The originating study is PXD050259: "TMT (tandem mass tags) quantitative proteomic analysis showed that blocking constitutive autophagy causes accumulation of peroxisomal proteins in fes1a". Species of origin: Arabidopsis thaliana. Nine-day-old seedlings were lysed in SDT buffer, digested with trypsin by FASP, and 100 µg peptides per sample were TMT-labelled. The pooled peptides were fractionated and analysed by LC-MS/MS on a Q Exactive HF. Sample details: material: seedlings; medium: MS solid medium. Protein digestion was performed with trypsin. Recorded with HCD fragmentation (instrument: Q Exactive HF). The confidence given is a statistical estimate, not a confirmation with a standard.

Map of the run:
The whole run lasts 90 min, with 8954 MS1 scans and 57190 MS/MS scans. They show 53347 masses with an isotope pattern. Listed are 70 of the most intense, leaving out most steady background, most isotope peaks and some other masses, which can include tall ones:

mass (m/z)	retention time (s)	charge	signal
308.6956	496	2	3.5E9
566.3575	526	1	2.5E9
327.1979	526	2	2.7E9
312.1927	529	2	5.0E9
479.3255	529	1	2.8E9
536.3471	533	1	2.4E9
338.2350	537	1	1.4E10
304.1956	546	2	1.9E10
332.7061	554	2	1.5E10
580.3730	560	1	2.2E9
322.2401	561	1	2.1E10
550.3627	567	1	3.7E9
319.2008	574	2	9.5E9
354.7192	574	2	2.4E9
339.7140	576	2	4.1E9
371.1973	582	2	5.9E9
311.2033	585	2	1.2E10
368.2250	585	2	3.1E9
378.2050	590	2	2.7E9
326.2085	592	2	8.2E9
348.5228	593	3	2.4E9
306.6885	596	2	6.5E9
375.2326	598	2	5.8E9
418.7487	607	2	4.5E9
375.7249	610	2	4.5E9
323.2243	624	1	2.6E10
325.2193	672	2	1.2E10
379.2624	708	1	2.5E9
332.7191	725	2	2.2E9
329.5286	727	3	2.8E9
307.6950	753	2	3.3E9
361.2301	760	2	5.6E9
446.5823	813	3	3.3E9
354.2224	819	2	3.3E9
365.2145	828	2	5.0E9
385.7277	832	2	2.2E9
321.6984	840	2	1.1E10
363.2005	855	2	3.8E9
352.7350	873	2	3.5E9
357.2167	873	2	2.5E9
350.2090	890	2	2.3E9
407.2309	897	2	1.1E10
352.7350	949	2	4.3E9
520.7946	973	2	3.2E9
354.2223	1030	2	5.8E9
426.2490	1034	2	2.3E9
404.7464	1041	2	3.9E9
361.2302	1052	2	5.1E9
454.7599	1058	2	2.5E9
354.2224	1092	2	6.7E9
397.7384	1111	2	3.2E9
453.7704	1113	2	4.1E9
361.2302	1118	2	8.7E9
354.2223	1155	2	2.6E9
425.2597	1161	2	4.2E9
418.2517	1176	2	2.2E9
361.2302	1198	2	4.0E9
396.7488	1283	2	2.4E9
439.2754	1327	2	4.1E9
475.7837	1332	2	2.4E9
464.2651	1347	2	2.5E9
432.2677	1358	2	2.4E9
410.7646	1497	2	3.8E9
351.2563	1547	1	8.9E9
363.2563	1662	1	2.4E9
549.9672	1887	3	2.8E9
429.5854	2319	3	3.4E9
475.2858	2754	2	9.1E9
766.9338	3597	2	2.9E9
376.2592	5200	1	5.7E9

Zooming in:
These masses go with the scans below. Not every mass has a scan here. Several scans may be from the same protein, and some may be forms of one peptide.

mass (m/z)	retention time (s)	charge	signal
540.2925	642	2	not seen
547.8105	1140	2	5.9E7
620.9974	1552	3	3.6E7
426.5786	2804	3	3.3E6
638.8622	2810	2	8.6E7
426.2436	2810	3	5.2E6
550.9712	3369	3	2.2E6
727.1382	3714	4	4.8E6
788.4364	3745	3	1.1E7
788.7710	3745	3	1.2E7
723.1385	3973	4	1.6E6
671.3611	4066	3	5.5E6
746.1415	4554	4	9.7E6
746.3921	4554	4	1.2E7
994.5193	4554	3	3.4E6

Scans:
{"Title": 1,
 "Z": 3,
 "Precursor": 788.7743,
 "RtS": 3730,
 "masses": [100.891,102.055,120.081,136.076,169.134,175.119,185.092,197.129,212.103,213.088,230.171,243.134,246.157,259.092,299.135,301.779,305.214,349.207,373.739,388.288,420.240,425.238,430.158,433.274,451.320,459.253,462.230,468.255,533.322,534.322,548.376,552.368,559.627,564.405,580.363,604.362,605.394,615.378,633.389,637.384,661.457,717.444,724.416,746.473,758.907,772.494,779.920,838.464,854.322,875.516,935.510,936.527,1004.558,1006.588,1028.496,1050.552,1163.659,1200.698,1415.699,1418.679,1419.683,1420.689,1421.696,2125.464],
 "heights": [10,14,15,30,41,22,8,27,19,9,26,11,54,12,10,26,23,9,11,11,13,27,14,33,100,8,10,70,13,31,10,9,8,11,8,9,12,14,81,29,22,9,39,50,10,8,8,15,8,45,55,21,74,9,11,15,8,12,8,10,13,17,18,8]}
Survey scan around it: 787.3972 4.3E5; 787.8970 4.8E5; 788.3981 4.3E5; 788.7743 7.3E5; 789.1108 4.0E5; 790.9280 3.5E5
Interpreted peaks: 451.320 = y1 +K(tmtpro), 580.363 = y2 +E, 637.384 = y3 +G, 724.416 = y4 +S, 838.464 = y5 +N, 935.510 = y6 +P, 468.255 = y6(2+), 433.274 = b1 +(tmtpro)-Q, 534.322 = b2 +T, 633.389 = b3 +V, 746.473 = b4 +I, 875.516 = b5 +E, 1004.558 = b6 +E, 459.253 = y6-H2O(2+), 615.378 = b3-H2O, 605.394 = a3, 169.134 = int PV-CO, 185.092 = int DP-CO, 197.129 = int PV, 212.103 = int PN, 213.088 = int DP, 243.134 = int IE, 259.092 = int EE, 299.135 = int PNS, 425.238 = int PVID, 102.055 = immonium E, 305.214 = whole tag
Top hit: (tmtpro)-QTVIEEPVIDPNSGEK(tmtpro) with an M+1 precursor
Probability correct: 99%
Protein: V-type proton ATPase subunit a3 (VHA-a3, Q8W4S4)

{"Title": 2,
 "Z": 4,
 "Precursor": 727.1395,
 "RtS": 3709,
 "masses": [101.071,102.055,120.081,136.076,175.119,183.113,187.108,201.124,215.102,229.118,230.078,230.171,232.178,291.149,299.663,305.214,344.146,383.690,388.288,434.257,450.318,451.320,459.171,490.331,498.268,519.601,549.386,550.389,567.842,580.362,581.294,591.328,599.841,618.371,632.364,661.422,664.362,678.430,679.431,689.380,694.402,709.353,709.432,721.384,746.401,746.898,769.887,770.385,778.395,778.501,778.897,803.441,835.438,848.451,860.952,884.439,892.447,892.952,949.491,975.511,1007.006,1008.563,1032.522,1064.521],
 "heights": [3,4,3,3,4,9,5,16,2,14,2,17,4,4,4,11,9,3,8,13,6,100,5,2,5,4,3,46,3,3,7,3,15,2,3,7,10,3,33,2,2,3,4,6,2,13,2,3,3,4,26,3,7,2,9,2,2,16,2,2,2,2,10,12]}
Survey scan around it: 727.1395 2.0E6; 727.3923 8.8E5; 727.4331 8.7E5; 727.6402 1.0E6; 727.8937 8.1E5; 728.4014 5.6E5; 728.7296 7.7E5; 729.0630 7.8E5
Interpreted peaks: 451.320 = y1 +K(tmtpro), 550.389 = y2 +V, 679.431 = y3 +E, 778.501 = y4 +V, 434.257 = b1 +(tmtpro)-E, 581.294 = b2 +M(ox), 709.353 = b3 +Q, 599.841 = b5(2+) +GK(tmtpro), 664.362 = b6(2+) +E, 721.384 = b7(2+) +N, 778.897 = b8(2+) +D, 835.438 = b9(2+) +I, 892.952 = b10(2+) +D, 949.491 = b11(2+) +L, 1007.006 = b12(2+) +D, 1064.521 = b13(2+) +D, 661.422 = y3-H2O, 591.328 = b5-NH3(2+), 769.887 = b8-H2O(2+), 770.385 = b8-NH3(2+), 884.439 = b10-NH3(2+), 187.108 = int DV-CO, 201.124 = int DI-CO, 215.102 = int DV, 229.118 = int DI, 230.078 = int ND, 344.146 = int DID, 459.171 = int DLDD, 490.331 = int GK(tmtpro), 101.071 = immonium Q, 102.055 = immonium E, 305.214 = whole tag
Top hit: (tmtpro)-EM(ox)QGK(tmtpro)ENDIDLDDVEVK(tmtpro)
Probability correct: 99%
Protein: V-type proton ATPase subunit a3 (VHA-a3, Q8W4S4)

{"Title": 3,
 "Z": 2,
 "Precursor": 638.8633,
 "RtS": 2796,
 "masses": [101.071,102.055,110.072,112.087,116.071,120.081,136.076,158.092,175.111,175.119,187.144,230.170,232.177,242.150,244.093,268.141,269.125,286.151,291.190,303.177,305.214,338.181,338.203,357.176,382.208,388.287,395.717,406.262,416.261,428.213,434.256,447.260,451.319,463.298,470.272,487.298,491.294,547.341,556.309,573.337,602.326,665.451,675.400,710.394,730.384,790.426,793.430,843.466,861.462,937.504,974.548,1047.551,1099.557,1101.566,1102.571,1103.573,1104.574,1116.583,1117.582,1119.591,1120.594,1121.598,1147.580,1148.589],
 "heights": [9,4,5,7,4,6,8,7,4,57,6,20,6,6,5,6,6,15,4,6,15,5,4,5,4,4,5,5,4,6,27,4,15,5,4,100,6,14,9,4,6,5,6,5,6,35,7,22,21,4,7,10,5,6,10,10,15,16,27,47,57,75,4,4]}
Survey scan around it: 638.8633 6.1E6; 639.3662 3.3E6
Interpreted peaks: 175.119 = y1 +R, 303.177 = y2 +Q, 416.261 = y3 +L, 487.298 = y4 +A, 602.326 = y5 +D, 730.384 = y6 +Q, 843.466 = y7 +I, 434.256 = b1 +(tmtpro)-E, 547.341 = b2 +I, 675.400 = b3 +Q, 790.426 = b4 +D, 861.462 = b5 +A, 974.548 = b6 +L, 158.092 = y1-NH3, 286.151 = y2-NH3, 470.272 = y4-NH3, 406.262 = a1, 242.150 = int IQ, 244.093 = int QD, 357.176 = int IQD, 428.213 = int IQDA, 101.071 = immonium Q, 102.055 = immonium E, 112.087 = immonium R-NH3, 305.214 = whole tag
Top hit: (tmtpro)-EIQDALQR
Probability correct: 99%
Protein: V-type proton ATPase subunit a3 (VHA-a3, Q8W4S4)

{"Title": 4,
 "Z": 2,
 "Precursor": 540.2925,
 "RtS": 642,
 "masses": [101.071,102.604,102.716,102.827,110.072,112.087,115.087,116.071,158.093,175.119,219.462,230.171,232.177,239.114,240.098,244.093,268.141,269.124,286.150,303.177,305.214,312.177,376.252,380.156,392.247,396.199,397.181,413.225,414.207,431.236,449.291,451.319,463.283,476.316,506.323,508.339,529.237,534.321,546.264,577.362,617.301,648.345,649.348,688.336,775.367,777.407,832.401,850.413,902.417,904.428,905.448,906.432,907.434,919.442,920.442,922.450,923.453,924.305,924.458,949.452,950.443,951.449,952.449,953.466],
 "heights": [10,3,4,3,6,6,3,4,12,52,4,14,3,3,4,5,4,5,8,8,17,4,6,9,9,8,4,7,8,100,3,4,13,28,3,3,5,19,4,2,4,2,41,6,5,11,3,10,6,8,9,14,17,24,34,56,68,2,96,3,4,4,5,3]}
Interpreted peaks: 175.119 = y1 +R, 303.177 = y2 +Q, 431.236 = y3 +Q, 546.264 = y4 +D, 617.301 = y5 +A, 688.336 = y6 +A, 392.247 = b1 +(tmtpro)-S, 463.283 = b2 +A, 534.321 = b3 +A, 649.348 = b4 +D, 777.407 = b5 +Q, 158.093 = y1-NH3, 286.150 = y2-NH3, 413.225 = y3-H2O, 414.207 = y3-NH3, 529.237 = y4-NH3, 506.323 = a3, 101.071 = immonium Q, 112.087 = immonium R-NH3, 305.214 = whole tag
Top hit: (tmtpro)-SAADQQR
Probability correct: 99%
Protein: V-type proton ATPase subunit a3 (VHA-a3, Q8W4S4)

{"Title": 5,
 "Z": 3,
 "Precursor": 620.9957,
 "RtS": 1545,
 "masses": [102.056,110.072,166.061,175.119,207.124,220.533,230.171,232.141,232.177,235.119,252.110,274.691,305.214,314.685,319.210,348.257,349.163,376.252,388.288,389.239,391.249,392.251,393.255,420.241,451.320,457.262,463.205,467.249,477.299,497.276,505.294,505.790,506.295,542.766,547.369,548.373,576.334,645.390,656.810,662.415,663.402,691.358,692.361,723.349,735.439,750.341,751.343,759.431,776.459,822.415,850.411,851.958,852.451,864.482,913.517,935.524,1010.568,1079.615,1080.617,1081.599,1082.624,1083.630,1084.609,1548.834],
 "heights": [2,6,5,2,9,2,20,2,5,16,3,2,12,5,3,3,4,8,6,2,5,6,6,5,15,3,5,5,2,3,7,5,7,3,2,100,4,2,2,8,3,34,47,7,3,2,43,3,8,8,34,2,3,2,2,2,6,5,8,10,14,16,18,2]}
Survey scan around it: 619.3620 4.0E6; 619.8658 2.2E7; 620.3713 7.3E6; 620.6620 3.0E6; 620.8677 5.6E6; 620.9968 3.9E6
Interpreted peaks: 451.320 = y1 +K(tmtpro), 548.373 = y2 +P, 274.691 = y2(2+), 662.415 = y3 +N, 776.459 = y4 +N, 913.517 = y5 +H, 457.262 = y5(2+), 1010.568 = y6 +P, 505.790 = y6(2+), 420.241 = b1 +(tmtpro)-D, 751.343 = b4 +SDE, 850.411 = b5 +V, 542.766 = b7(2+) +PH, 656.810 = b9(2+) +NN, 645.390 = y3-NH3, 759.431 = y4-NH3, 497.276 = y6-NH3(2+), 392.251 = a1, 723.349 = a4, 822.415 = a5, 207.124 = int PH-CO, 235.119 = int PH, 252.110 = int HN, 349.163 = int PHN, 463.205 = int PHNN, 102.056 = immonium E, 110.072 = immonium H, 305.214 = whole tag, 506.295 = y6(2+) iso1
Top hit: (tmtpro)-DSDEVPHNNPK(tmtpro) with an M+1 precursor
Probability correct: 99%
Protein: Anaerobic nitrite reductase AHB2 (AHB2, O24521)

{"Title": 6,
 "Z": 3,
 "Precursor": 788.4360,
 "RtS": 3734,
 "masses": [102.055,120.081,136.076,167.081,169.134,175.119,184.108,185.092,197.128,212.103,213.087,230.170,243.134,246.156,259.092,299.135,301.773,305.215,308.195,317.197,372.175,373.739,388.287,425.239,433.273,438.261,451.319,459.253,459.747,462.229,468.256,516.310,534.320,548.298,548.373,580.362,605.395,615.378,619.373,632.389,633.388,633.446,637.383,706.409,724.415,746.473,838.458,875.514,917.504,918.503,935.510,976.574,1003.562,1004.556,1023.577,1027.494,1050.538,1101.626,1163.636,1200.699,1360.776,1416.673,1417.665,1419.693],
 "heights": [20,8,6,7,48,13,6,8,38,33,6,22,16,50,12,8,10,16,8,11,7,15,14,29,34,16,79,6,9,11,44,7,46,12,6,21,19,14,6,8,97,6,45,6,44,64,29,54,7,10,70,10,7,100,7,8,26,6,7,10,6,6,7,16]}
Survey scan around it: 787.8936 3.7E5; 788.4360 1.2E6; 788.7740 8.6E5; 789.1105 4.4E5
Interpreted peaks: 451.319 = y1 +K(tmtpro), 580.362 = y2 +E, 637.383 = y3 +G, 724.415 = y4 +S, 838.458 = y5 +N, 935.510 = y6 +P, 468.256 = y6(2+), 1050.538 = y7 +D, 433.273 = b1 +(tmtpro)-Q, 534.320 = b2 +T, 633.388 = b3 +V, 746.473 = b4 +I, 875.514 = b5 +E, 1004.556 = b6 +E, 619.373 = y3-H2O, 706.409 = y4-H2O, 917.504 = y6-H2O, 459.253 = y6-H2O(2+), 459.747 = y6-NH3(2+), 516.310 = b2-H2O, 615.378 = b3-H2O, 605.395 = a3, 169.134 = int PV-CO, 184.108 = int PN-CO, 185.092 = int DP-CO, 197.128 = int PV, 212.103 = int PN, 213.087 = int DP, 243.134 = int IE, 259.092 = int EE, 299.135 = int PNS, 372.175 = int IEE, 425.239 = int PVID, 102.055 = immonium E, 305.215 = whole tag
Top hit: (tmtpro)-QTVIEEPVIDPNSGEK(tmtpro)
Probability correct: 99%
Protein: V-type proton ATPase subunit a3 (VHA-a3, Q8W4S4)

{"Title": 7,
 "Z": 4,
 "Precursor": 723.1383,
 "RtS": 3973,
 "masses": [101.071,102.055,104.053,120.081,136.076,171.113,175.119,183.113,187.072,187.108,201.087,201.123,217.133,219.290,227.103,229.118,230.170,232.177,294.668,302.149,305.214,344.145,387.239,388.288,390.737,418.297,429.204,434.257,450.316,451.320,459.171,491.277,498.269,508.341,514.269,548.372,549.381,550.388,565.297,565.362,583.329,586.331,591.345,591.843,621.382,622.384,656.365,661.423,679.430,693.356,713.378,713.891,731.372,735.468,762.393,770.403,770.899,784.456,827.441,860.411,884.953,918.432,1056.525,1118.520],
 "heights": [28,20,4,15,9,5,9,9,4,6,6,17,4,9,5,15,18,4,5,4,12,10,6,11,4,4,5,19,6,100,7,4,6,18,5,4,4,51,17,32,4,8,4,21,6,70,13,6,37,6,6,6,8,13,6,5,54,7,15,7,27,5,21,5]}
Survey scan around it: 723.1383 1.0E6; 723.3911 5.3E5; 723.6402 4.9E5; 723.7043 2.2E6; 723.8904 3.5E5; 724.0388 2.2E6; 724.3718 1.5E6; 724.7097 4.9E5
Against scan 2, this peptide measures about 16.00 Da lighter. The peaks in common include scan 2's b1, y1, y2 and y3. Moved by the same mass, divided by the ion's charge: scan 2's b2 to 565.297, b3 to 693.356, b5(2+) to 591.843, b6(2+) to 656.365, b8(2+) to 770.899.
Interpreted peaks: 451.320 = y1 +K(tmtpro), 550.388 = y2 +V, 679.430 = y3 +E, 434.257 = b1 +(tmtpro)-E, 565.297 = b2 +M, 693.356 = b3 +Q, 591.843 = b5(2+) +GK(tmtpro), 656.365 = b6(2+) +E, 770.899 = b8(2+) +ND, 827.441 = b9(2+) +I, 884.953 = b10(2+) +D, 1056.525 = b13(2+) +LDD, 661.423 = y3-H2O, 583.329 = b5-NH3(2+), 762.393 = b8-NH3(2+), 201.123 = int DI-CO, 229.118 = int DI, 344.145 = int DID, 459.171 = int DLDD, 101.071 = immonium Q, 102.055 = immonium E, 104.053 = immonium M, 305.214 = whole tag
Top hit: (tmtpro)-EMQGK(tmtpro)ENDIDLDDVEVK(tmtpro)
Probability correct: 99%
Protein: V-type proton ATPase subunit a3 (VHA-a3, Q8W4S4)

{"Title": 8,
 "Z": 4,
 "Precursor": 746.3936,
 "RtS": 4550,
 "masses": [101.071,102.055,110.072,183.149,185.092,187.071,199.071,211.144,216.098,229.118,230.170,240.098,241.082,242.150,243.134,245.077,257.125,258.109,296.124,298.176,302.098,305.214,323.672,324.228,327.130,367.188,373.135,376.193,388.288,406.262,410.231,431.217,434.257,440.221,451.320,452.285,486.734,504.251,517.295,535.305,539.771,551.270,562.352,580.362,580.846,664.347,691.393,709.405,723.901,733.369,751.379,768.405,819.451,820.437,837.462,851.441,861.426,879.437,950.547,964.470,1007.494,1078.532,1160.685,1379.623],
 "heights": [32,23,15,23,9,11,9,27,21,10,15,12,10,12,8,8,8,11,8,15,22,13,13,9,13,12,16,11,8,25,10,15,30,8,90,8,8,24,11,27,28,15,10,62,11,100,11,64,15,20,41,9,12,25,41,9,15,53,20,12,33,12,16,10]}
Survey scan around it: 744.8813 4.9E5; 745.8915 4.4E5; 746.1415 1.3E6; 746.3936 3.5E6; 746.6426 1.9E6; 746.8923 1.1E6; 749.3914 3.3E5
Interpreted peaks: 451.320 = y1 +K(tmtpro), 580.362 = y2 +E, 709.405 = y3 +E, 837.462 = y4 +Q, 950.547 = y5 +L, 1160.685 = y7 +PL, 580.846 = y7(2+), 434.257 = b1 +(tmtpro)-E, 535.305 = b2 +T, 664.347 = b3 +E, 751.379 = b4 +S, 879.437 = b5 +Q, 1007.494 = b6 +Q, 1078.532 = b7 +A, 1379.623 = b10 +GED, 562.352 = y2-H2O, 691.393 = y3-H2O, 819.451 = y4-H2O, 820.437 = y4-NH3, 410.231 = y4-H2O(2+), 517.295 = b2-H2O, 733.369 = b4-H2O, 861.426 = b5-H2O, 406.262 = a1, 851.441 = a5, 183.149 = int PL-CO, 185.092 = int SP, 187.071 = int GE, 211.144 = int PL, 216.098 = int SQ, 229.118 = int DL, 240.098 = int QE-H2O, 242.150 = int LQ, 243.134 = int LE, 245.077 = int ED, 257.125 = int QQ, 258.109 = int QE, 298.176 = int SPL, 302.098 = int GED, 324.228 = int PLL, 373.135 = int AGED, 452.285 = int PLLQ, 101.071 = immonium Q, 102.055 = immonium E, 305.214 = whole tag
Top hit: (tmtpro)-ETESQQAGEDLLESPLLQEEK(tmtpro) with an M+1 precursor
Probability correct: 99%
Protein: V-type proton ATPase subunit a3 (VHA-a3, Q8W4S4)

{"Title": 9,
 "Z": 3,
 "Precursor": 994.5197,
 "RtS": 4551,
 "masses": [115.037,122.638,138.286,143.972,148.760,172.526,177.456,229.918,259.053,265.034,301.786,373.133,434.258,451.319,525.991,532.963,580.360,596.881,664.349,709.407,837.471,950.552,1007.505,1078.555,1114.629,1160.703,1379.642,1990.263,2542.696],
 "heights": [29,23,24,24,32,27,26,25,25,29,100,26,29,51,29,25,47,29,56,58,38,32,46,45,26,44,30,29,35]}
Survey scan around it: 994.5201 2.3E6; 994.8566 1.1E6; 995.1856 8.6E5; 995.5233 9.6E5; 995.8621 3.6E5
Interpreted peaks: 451.319 = y1 +K(tmtpro), 580.360 = y2 +E, 709.407 = y3 +E, 837.471 = y4 +Q, 950.552 = y5 +L, 1160.703 = y7 +PL, 434.258 = b1 +(tmtpro)-E, 664.349 = b3 +TE, 1007.505 = b6 +SQQ, 1078.555 = b7 +A, 1379.642 = b10 +GED
Top hit: (tmtpro)-ETESQQAGEDLLESPLLQEEK(tmtpro)
Probability correct: 99%
Protein: V-type proton ATPase subunit a3 (VHA-a3, Q8W4S4)

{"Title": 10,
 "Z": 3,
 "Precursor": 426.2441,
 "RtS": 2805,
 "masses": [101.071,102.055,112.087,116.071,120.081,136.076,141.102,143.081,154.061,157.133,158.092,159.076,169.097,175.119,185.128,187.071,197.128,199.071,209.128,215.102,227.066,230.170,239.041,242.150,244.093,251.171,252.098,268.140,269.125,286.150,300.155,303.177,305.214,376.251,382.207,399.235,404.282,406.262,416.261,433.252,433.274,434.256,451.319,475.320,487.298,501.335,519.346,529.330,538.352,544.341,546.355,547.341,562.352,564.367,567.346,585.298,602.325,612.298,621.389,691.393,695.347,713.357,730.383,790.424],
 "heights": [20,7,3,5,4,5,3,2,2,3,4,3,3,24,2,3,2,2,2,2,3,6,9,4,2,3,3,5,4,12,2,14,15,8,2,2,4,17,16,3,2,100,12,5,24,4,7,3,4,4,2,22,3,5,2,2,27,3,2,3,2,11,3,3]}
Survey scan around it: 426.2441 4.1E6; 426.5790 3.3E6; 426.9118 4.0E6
Same neutral mass as scan 3, at another charge and at about the same time. Recurring here: scan 3's b2, b4, y1, y2, y3, y4, y5 and y6.
Interpreted peaks: 175.119 = y1 +R, 303.177 = y2 +Q, 416.261 = y3 +L, 487.298 = y4 +A, 602.325 = y5 +D, 730.383 = y6 +Q, 434.256 = b1 +(tmtpro)-E, 547.341 = b2 +I, 790.424 = b4 +QD, 158.092 = y1-NH3, 286.150 = y2-NH3, 399.235 = y3-NH3, 585.298 = y5-NH3, 713.357 = y6-NH3, 529.330 = b2-H2O, 406.262 = a1, 519.346 = a2, 157.133 = int AL-CO, 159.076 = int DA-CO, 185.128 = int AL, 187.071 = int DA, 242.150 = int IQ, 244.093 = int QD, 300.155 = int DAL, 101.071 = immonium Q, 102.055 = immonium E, 112.087 = immonium R-NH3, 305.214 = whole tag
Top hit: (tmtpro)-EIQDALQR
Probability correct: 99%
Protein: V-type proton ATPase subunit a3 (VHA-a3, Q8W4S4)

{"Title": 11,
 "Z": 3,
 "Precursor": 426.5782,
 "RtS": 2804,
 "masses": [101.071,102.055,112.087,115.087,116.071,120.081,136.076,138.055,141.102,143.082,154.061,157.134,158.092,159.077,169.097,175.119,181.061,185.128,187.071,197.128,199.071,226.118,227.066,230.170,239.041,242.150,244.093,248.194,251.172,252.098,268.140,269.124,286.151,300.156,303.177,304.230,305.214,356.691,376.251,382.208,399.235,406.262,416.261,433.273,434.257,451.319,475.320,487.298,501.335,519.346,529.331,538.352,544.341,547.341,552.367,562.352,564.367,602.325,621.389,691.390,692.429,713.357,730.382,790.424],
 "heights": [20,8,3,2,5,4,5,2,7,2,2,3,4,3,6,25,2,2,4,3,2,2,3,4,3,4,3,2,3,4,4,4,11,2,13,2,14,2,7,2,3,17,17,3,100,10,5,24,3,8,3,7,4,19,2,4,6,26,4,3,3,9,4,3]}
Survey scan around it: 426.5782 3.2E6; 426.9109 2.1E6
Interpreted peaks: 175.119 = y1 +R, 303.177 = y2 +Q, 416.261 = y3 +L, 487.298 = y4 +A, 602.325 = y5 +D, 730.382 = y6 +Q, 434.257 = b1 +(tmtpro)-E, 547.341 = b2 +I, 790.424 = b4 +QD, 158.092 = y1-NH3, 286.151 = y2-NH3, 399.235 = y3-NH3, 713.357 = y6-NH3, 356.691 = y6-H2O(2+), 529.331 = b2-H2O, 406.262 = a1, 519.346 = a2, 157.134 = int AL-CO, 159.077 = int DA-CO, 185.128 = int AL, 187.071 = int DA, 242.150 = int IQ, 244.093 = int QD, 300.156 = int DAL, 101.071 = immonium Q, 102.055 = immonium E, 112.087 = immonium R-NH3, 305.214 = whole tag
Top hit: (tmtpro)-EIQDALQR with an M+1 precursor
Probability correct: 99%
Protein: V-type proton ATPase subunit a3 (VHA-a3, Q8W4S4)

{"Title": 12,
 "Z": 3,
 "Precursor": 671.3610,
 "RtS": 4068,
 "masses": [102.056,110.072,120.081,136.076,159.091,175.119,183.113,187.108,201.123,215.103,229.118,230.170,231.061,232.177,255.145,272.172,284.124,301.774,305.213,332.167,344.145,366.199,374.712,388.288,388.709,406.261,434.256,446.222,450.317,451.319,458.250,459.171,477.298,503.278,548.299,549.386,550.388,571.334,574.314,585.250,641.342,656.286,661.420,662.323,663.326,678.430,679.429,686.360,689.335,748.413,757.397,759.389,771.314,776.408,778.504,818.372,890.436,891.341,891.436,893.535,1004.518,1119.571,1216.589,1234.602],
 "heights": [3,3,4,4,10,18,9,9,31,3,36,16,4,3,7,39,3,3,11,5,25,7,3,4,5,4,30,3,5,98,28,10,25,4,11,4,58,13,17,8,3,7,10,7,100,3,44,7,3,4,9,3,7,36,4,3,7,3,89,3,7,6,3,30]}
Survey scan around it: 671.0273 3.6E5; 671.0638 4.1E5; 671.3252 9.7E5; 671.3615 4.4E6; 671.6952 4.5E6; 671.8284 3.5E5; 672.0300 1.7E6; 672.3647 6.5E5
Relative to scan 7, this peptide measures about 877.46 Da lighter. Shared peaks include that scan's b1, y1, y2 and y3.
Interpreted peaks: 451.319 = y1 +K(tmtpro), 550.388 = y2 +V, 679.429 = y3 +E, 778.504 = y4 +V, 434.256 = b1 +(tmtpro)-E, 548.299 = b2 +N, 663.326 = b3 +D, 776.408 = b4 +I, 891.436 = b5 +D, 1004.518 = b6 +L, 661.420 = y3-H2O, 759.389 = b4-NH3, 406.261 = a1, 748.413 = a4, 187.108 = int DV-CO, 201.123 = int DI-CO, 215.103 = int DV, 229.118 = int DI, 231.061 = int DD, 344.145 = int DID, 459.171 = int DLDD, 102.056 = immonium E, 305.213 = whole tag
Top hit: (tmtpro)-ENDIDLDDVEVK(tmtpro)
Probability correct: 99%
Protein: V-type proton ATPase subunit a3 (VHA-a3, Q8W4S4) (or a close relative)

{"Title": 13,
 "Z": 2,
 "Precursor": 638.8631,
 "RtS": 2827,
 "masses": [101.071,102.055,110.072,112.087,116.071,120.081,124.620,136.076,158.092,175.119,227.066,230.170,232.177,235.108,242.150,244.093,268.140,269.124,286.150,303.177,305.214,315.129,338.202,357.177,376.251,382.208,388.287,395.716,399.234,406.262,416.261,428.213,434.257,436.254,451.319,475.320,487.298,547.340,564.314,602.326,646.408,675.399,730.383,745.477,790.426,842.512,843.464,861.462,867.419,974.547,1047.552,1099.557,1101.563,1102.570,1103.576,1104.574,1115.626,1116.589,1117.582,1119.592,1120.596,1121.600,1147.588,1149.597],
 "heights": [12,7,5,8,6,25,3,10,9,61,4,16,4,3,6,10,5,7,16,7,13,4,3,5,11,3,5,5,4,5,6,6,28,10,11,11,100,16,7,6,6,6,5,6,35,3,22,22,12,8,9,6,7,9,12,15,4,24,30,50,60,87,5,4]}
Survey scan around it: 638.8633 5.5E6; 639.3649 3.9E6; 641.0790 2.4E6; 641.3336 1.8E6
Same precursor as scan 3. The peaks in common include that scan's b6, y1, y2, y3, y4, y5, y6 and y7.
Interpreted peaks: 175.119 = y1 +R, 303.177 = y2 +Q, 416.261 = y3 +L, 487.298 = y4 +A, 602.326 = y5 +D, 730.383 = y6 +Q, 843.464 = y7 +I, 434.257 = b1 +(tmtpro)-E, 547.340 = b2 +I, 675.399 = b3 +Q, 790.426 = b4 +D, 861.462 = b5 +A, 974.547 = b6 +L, 158.092 = y1-NH3, 286.150 = y2-NH3, 399.234 = y3-NH3, 406.262 = a1, 315.129 = int QDA, 357.177 = int IQD, 428.213 = int IQDA, 101.071 = immonium Q, 102.055 = immonium E, 112.087 = immonium R-NH3, 305.214 = whole tag
Top hit: (tmtpro)-EIQDALQR
Probability correct: 99%
Protein: V-type proton ATPase subunit a3 (VHA-a3, Q8W4S4)

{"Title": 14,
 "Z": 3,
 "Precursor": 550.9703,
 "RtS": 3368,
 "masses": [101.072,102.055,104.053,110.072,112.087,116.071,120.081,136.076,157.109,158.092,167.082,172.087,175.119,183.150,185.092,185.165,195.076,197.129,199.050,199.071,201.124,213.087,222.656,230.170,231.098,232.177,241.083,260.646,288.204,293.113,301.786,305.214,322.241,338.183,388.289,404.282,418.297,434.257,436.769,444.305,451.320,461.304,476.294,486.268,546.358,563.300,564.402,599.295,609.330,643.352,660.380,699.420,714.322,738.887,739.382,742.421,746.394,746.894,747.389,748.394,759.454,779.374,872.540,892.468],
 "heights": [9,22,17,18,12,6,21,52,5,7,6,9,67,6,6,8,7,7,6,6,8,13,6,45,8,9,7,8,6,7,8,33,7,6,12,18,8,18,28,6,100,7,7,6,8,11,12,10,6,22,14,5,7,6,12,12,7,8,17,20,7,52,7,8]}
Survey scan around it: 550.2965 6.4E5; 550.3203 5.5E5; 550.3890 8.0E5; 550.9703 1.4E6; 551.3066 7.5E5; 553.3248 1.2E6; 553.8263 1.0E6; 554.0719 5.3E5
Interpreted peaks: 175.119 = y1 +R, 444.305 = y3 +LR, 222.656 = y3(2+), 660.380 = y5 +SE, 759.454 = y6 +V, 872.540 = y7 +L, 436.769 = y7(2+), 609.330 = y10(2+) +ETD, 434.257 = b1 +(tmtpro)-E, 563.300 = b2 +E, 779.374 = b4 +TD, 157.109 = y1-H2O, 158.092 = y1-NH3, 643.352 = y5-NH3, 742.421 = y6-NH3, 486.268 = int SELR, 102.055 = immonium E, 112.087 = immonium R-NH3, 305.214 = whole tag
Top hit: (tmtpro)-EETDLVSELRR
Probability correct: 99%
Protein: L-tryptophan--pyruvate aminotransferase 1 (TAA1, Q9S7N2)

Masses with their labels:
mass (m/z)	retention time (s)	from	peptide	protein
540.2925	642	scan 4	(tmtpro)-SAADQQR	VHA-a3
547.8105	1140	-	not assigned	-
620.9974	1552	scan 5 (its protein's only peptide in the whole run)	(tmtpro)-DSDEVPHNNPK(tmtpro) with an M+1 precursor	AHB2 (rests on one peptide)
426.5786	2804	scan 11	(tmtpro)-EIQDALQR with an M+1 precursor	VHA-a3
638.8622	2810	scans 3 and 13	(tmtpro)-EIQDALQR	VHA-a3
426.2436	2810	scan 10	(tmtpro)-EIQDALQR	VHA-a3
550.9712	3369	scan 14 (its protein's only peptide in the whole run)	(tmtpro)-EETDLVSELRR	TAA1 (rests on one peptide)
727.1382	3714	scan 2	(tmtpro)-EM(ox)QGK(tmtpro)ENDIDLDDVEVK(tmtpro)	VHA-a3
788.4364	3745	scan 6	(tmtpro)-QTVIEEPVIDPNSGEK(tmtpro)	VHA-a3
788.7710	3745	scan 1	(tmtpro)-QTVIEEPVIDPNSGEK(tmtpro) with an M+1 precursor	VHA-a3
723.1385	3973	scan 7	(tmtpro)-EMQGK(tmtpro)ENDIDLDDVEVK(tmtpro)	VHA-a3
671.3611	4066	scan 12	(tmtpro)-ENDIDLDDVEVK(tmtpro)	VHA-a3 (or a close relative)
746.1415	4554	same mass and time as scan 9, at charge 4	(tmtpro)-ETESQQAGEDLLESPLLQEEK(tmtpro)	VHA-a3
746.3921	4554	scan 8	(tmtpro)-ETESQQAGEDLLESPLLQEEK(tmtpro) with an M+1 precursor	VHA-a3
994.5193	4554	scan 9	(tmtpro)-ETESQQAGEDLLESPLLQEEK(tmtpro)	VHA-a3

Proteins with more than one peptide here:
- Scans 1, 2, 3, 4, 6, 7, 8, 9, 10, 11, 12 and 13: 6 peptides of V-type proton ATPase subunit a3 (VHA-a3, Q8W4S4). These scans cover residues 93-109, 154-181, 222-237 and 355-362 of its 821 residues. 1 of the peptides could also come from a close relative.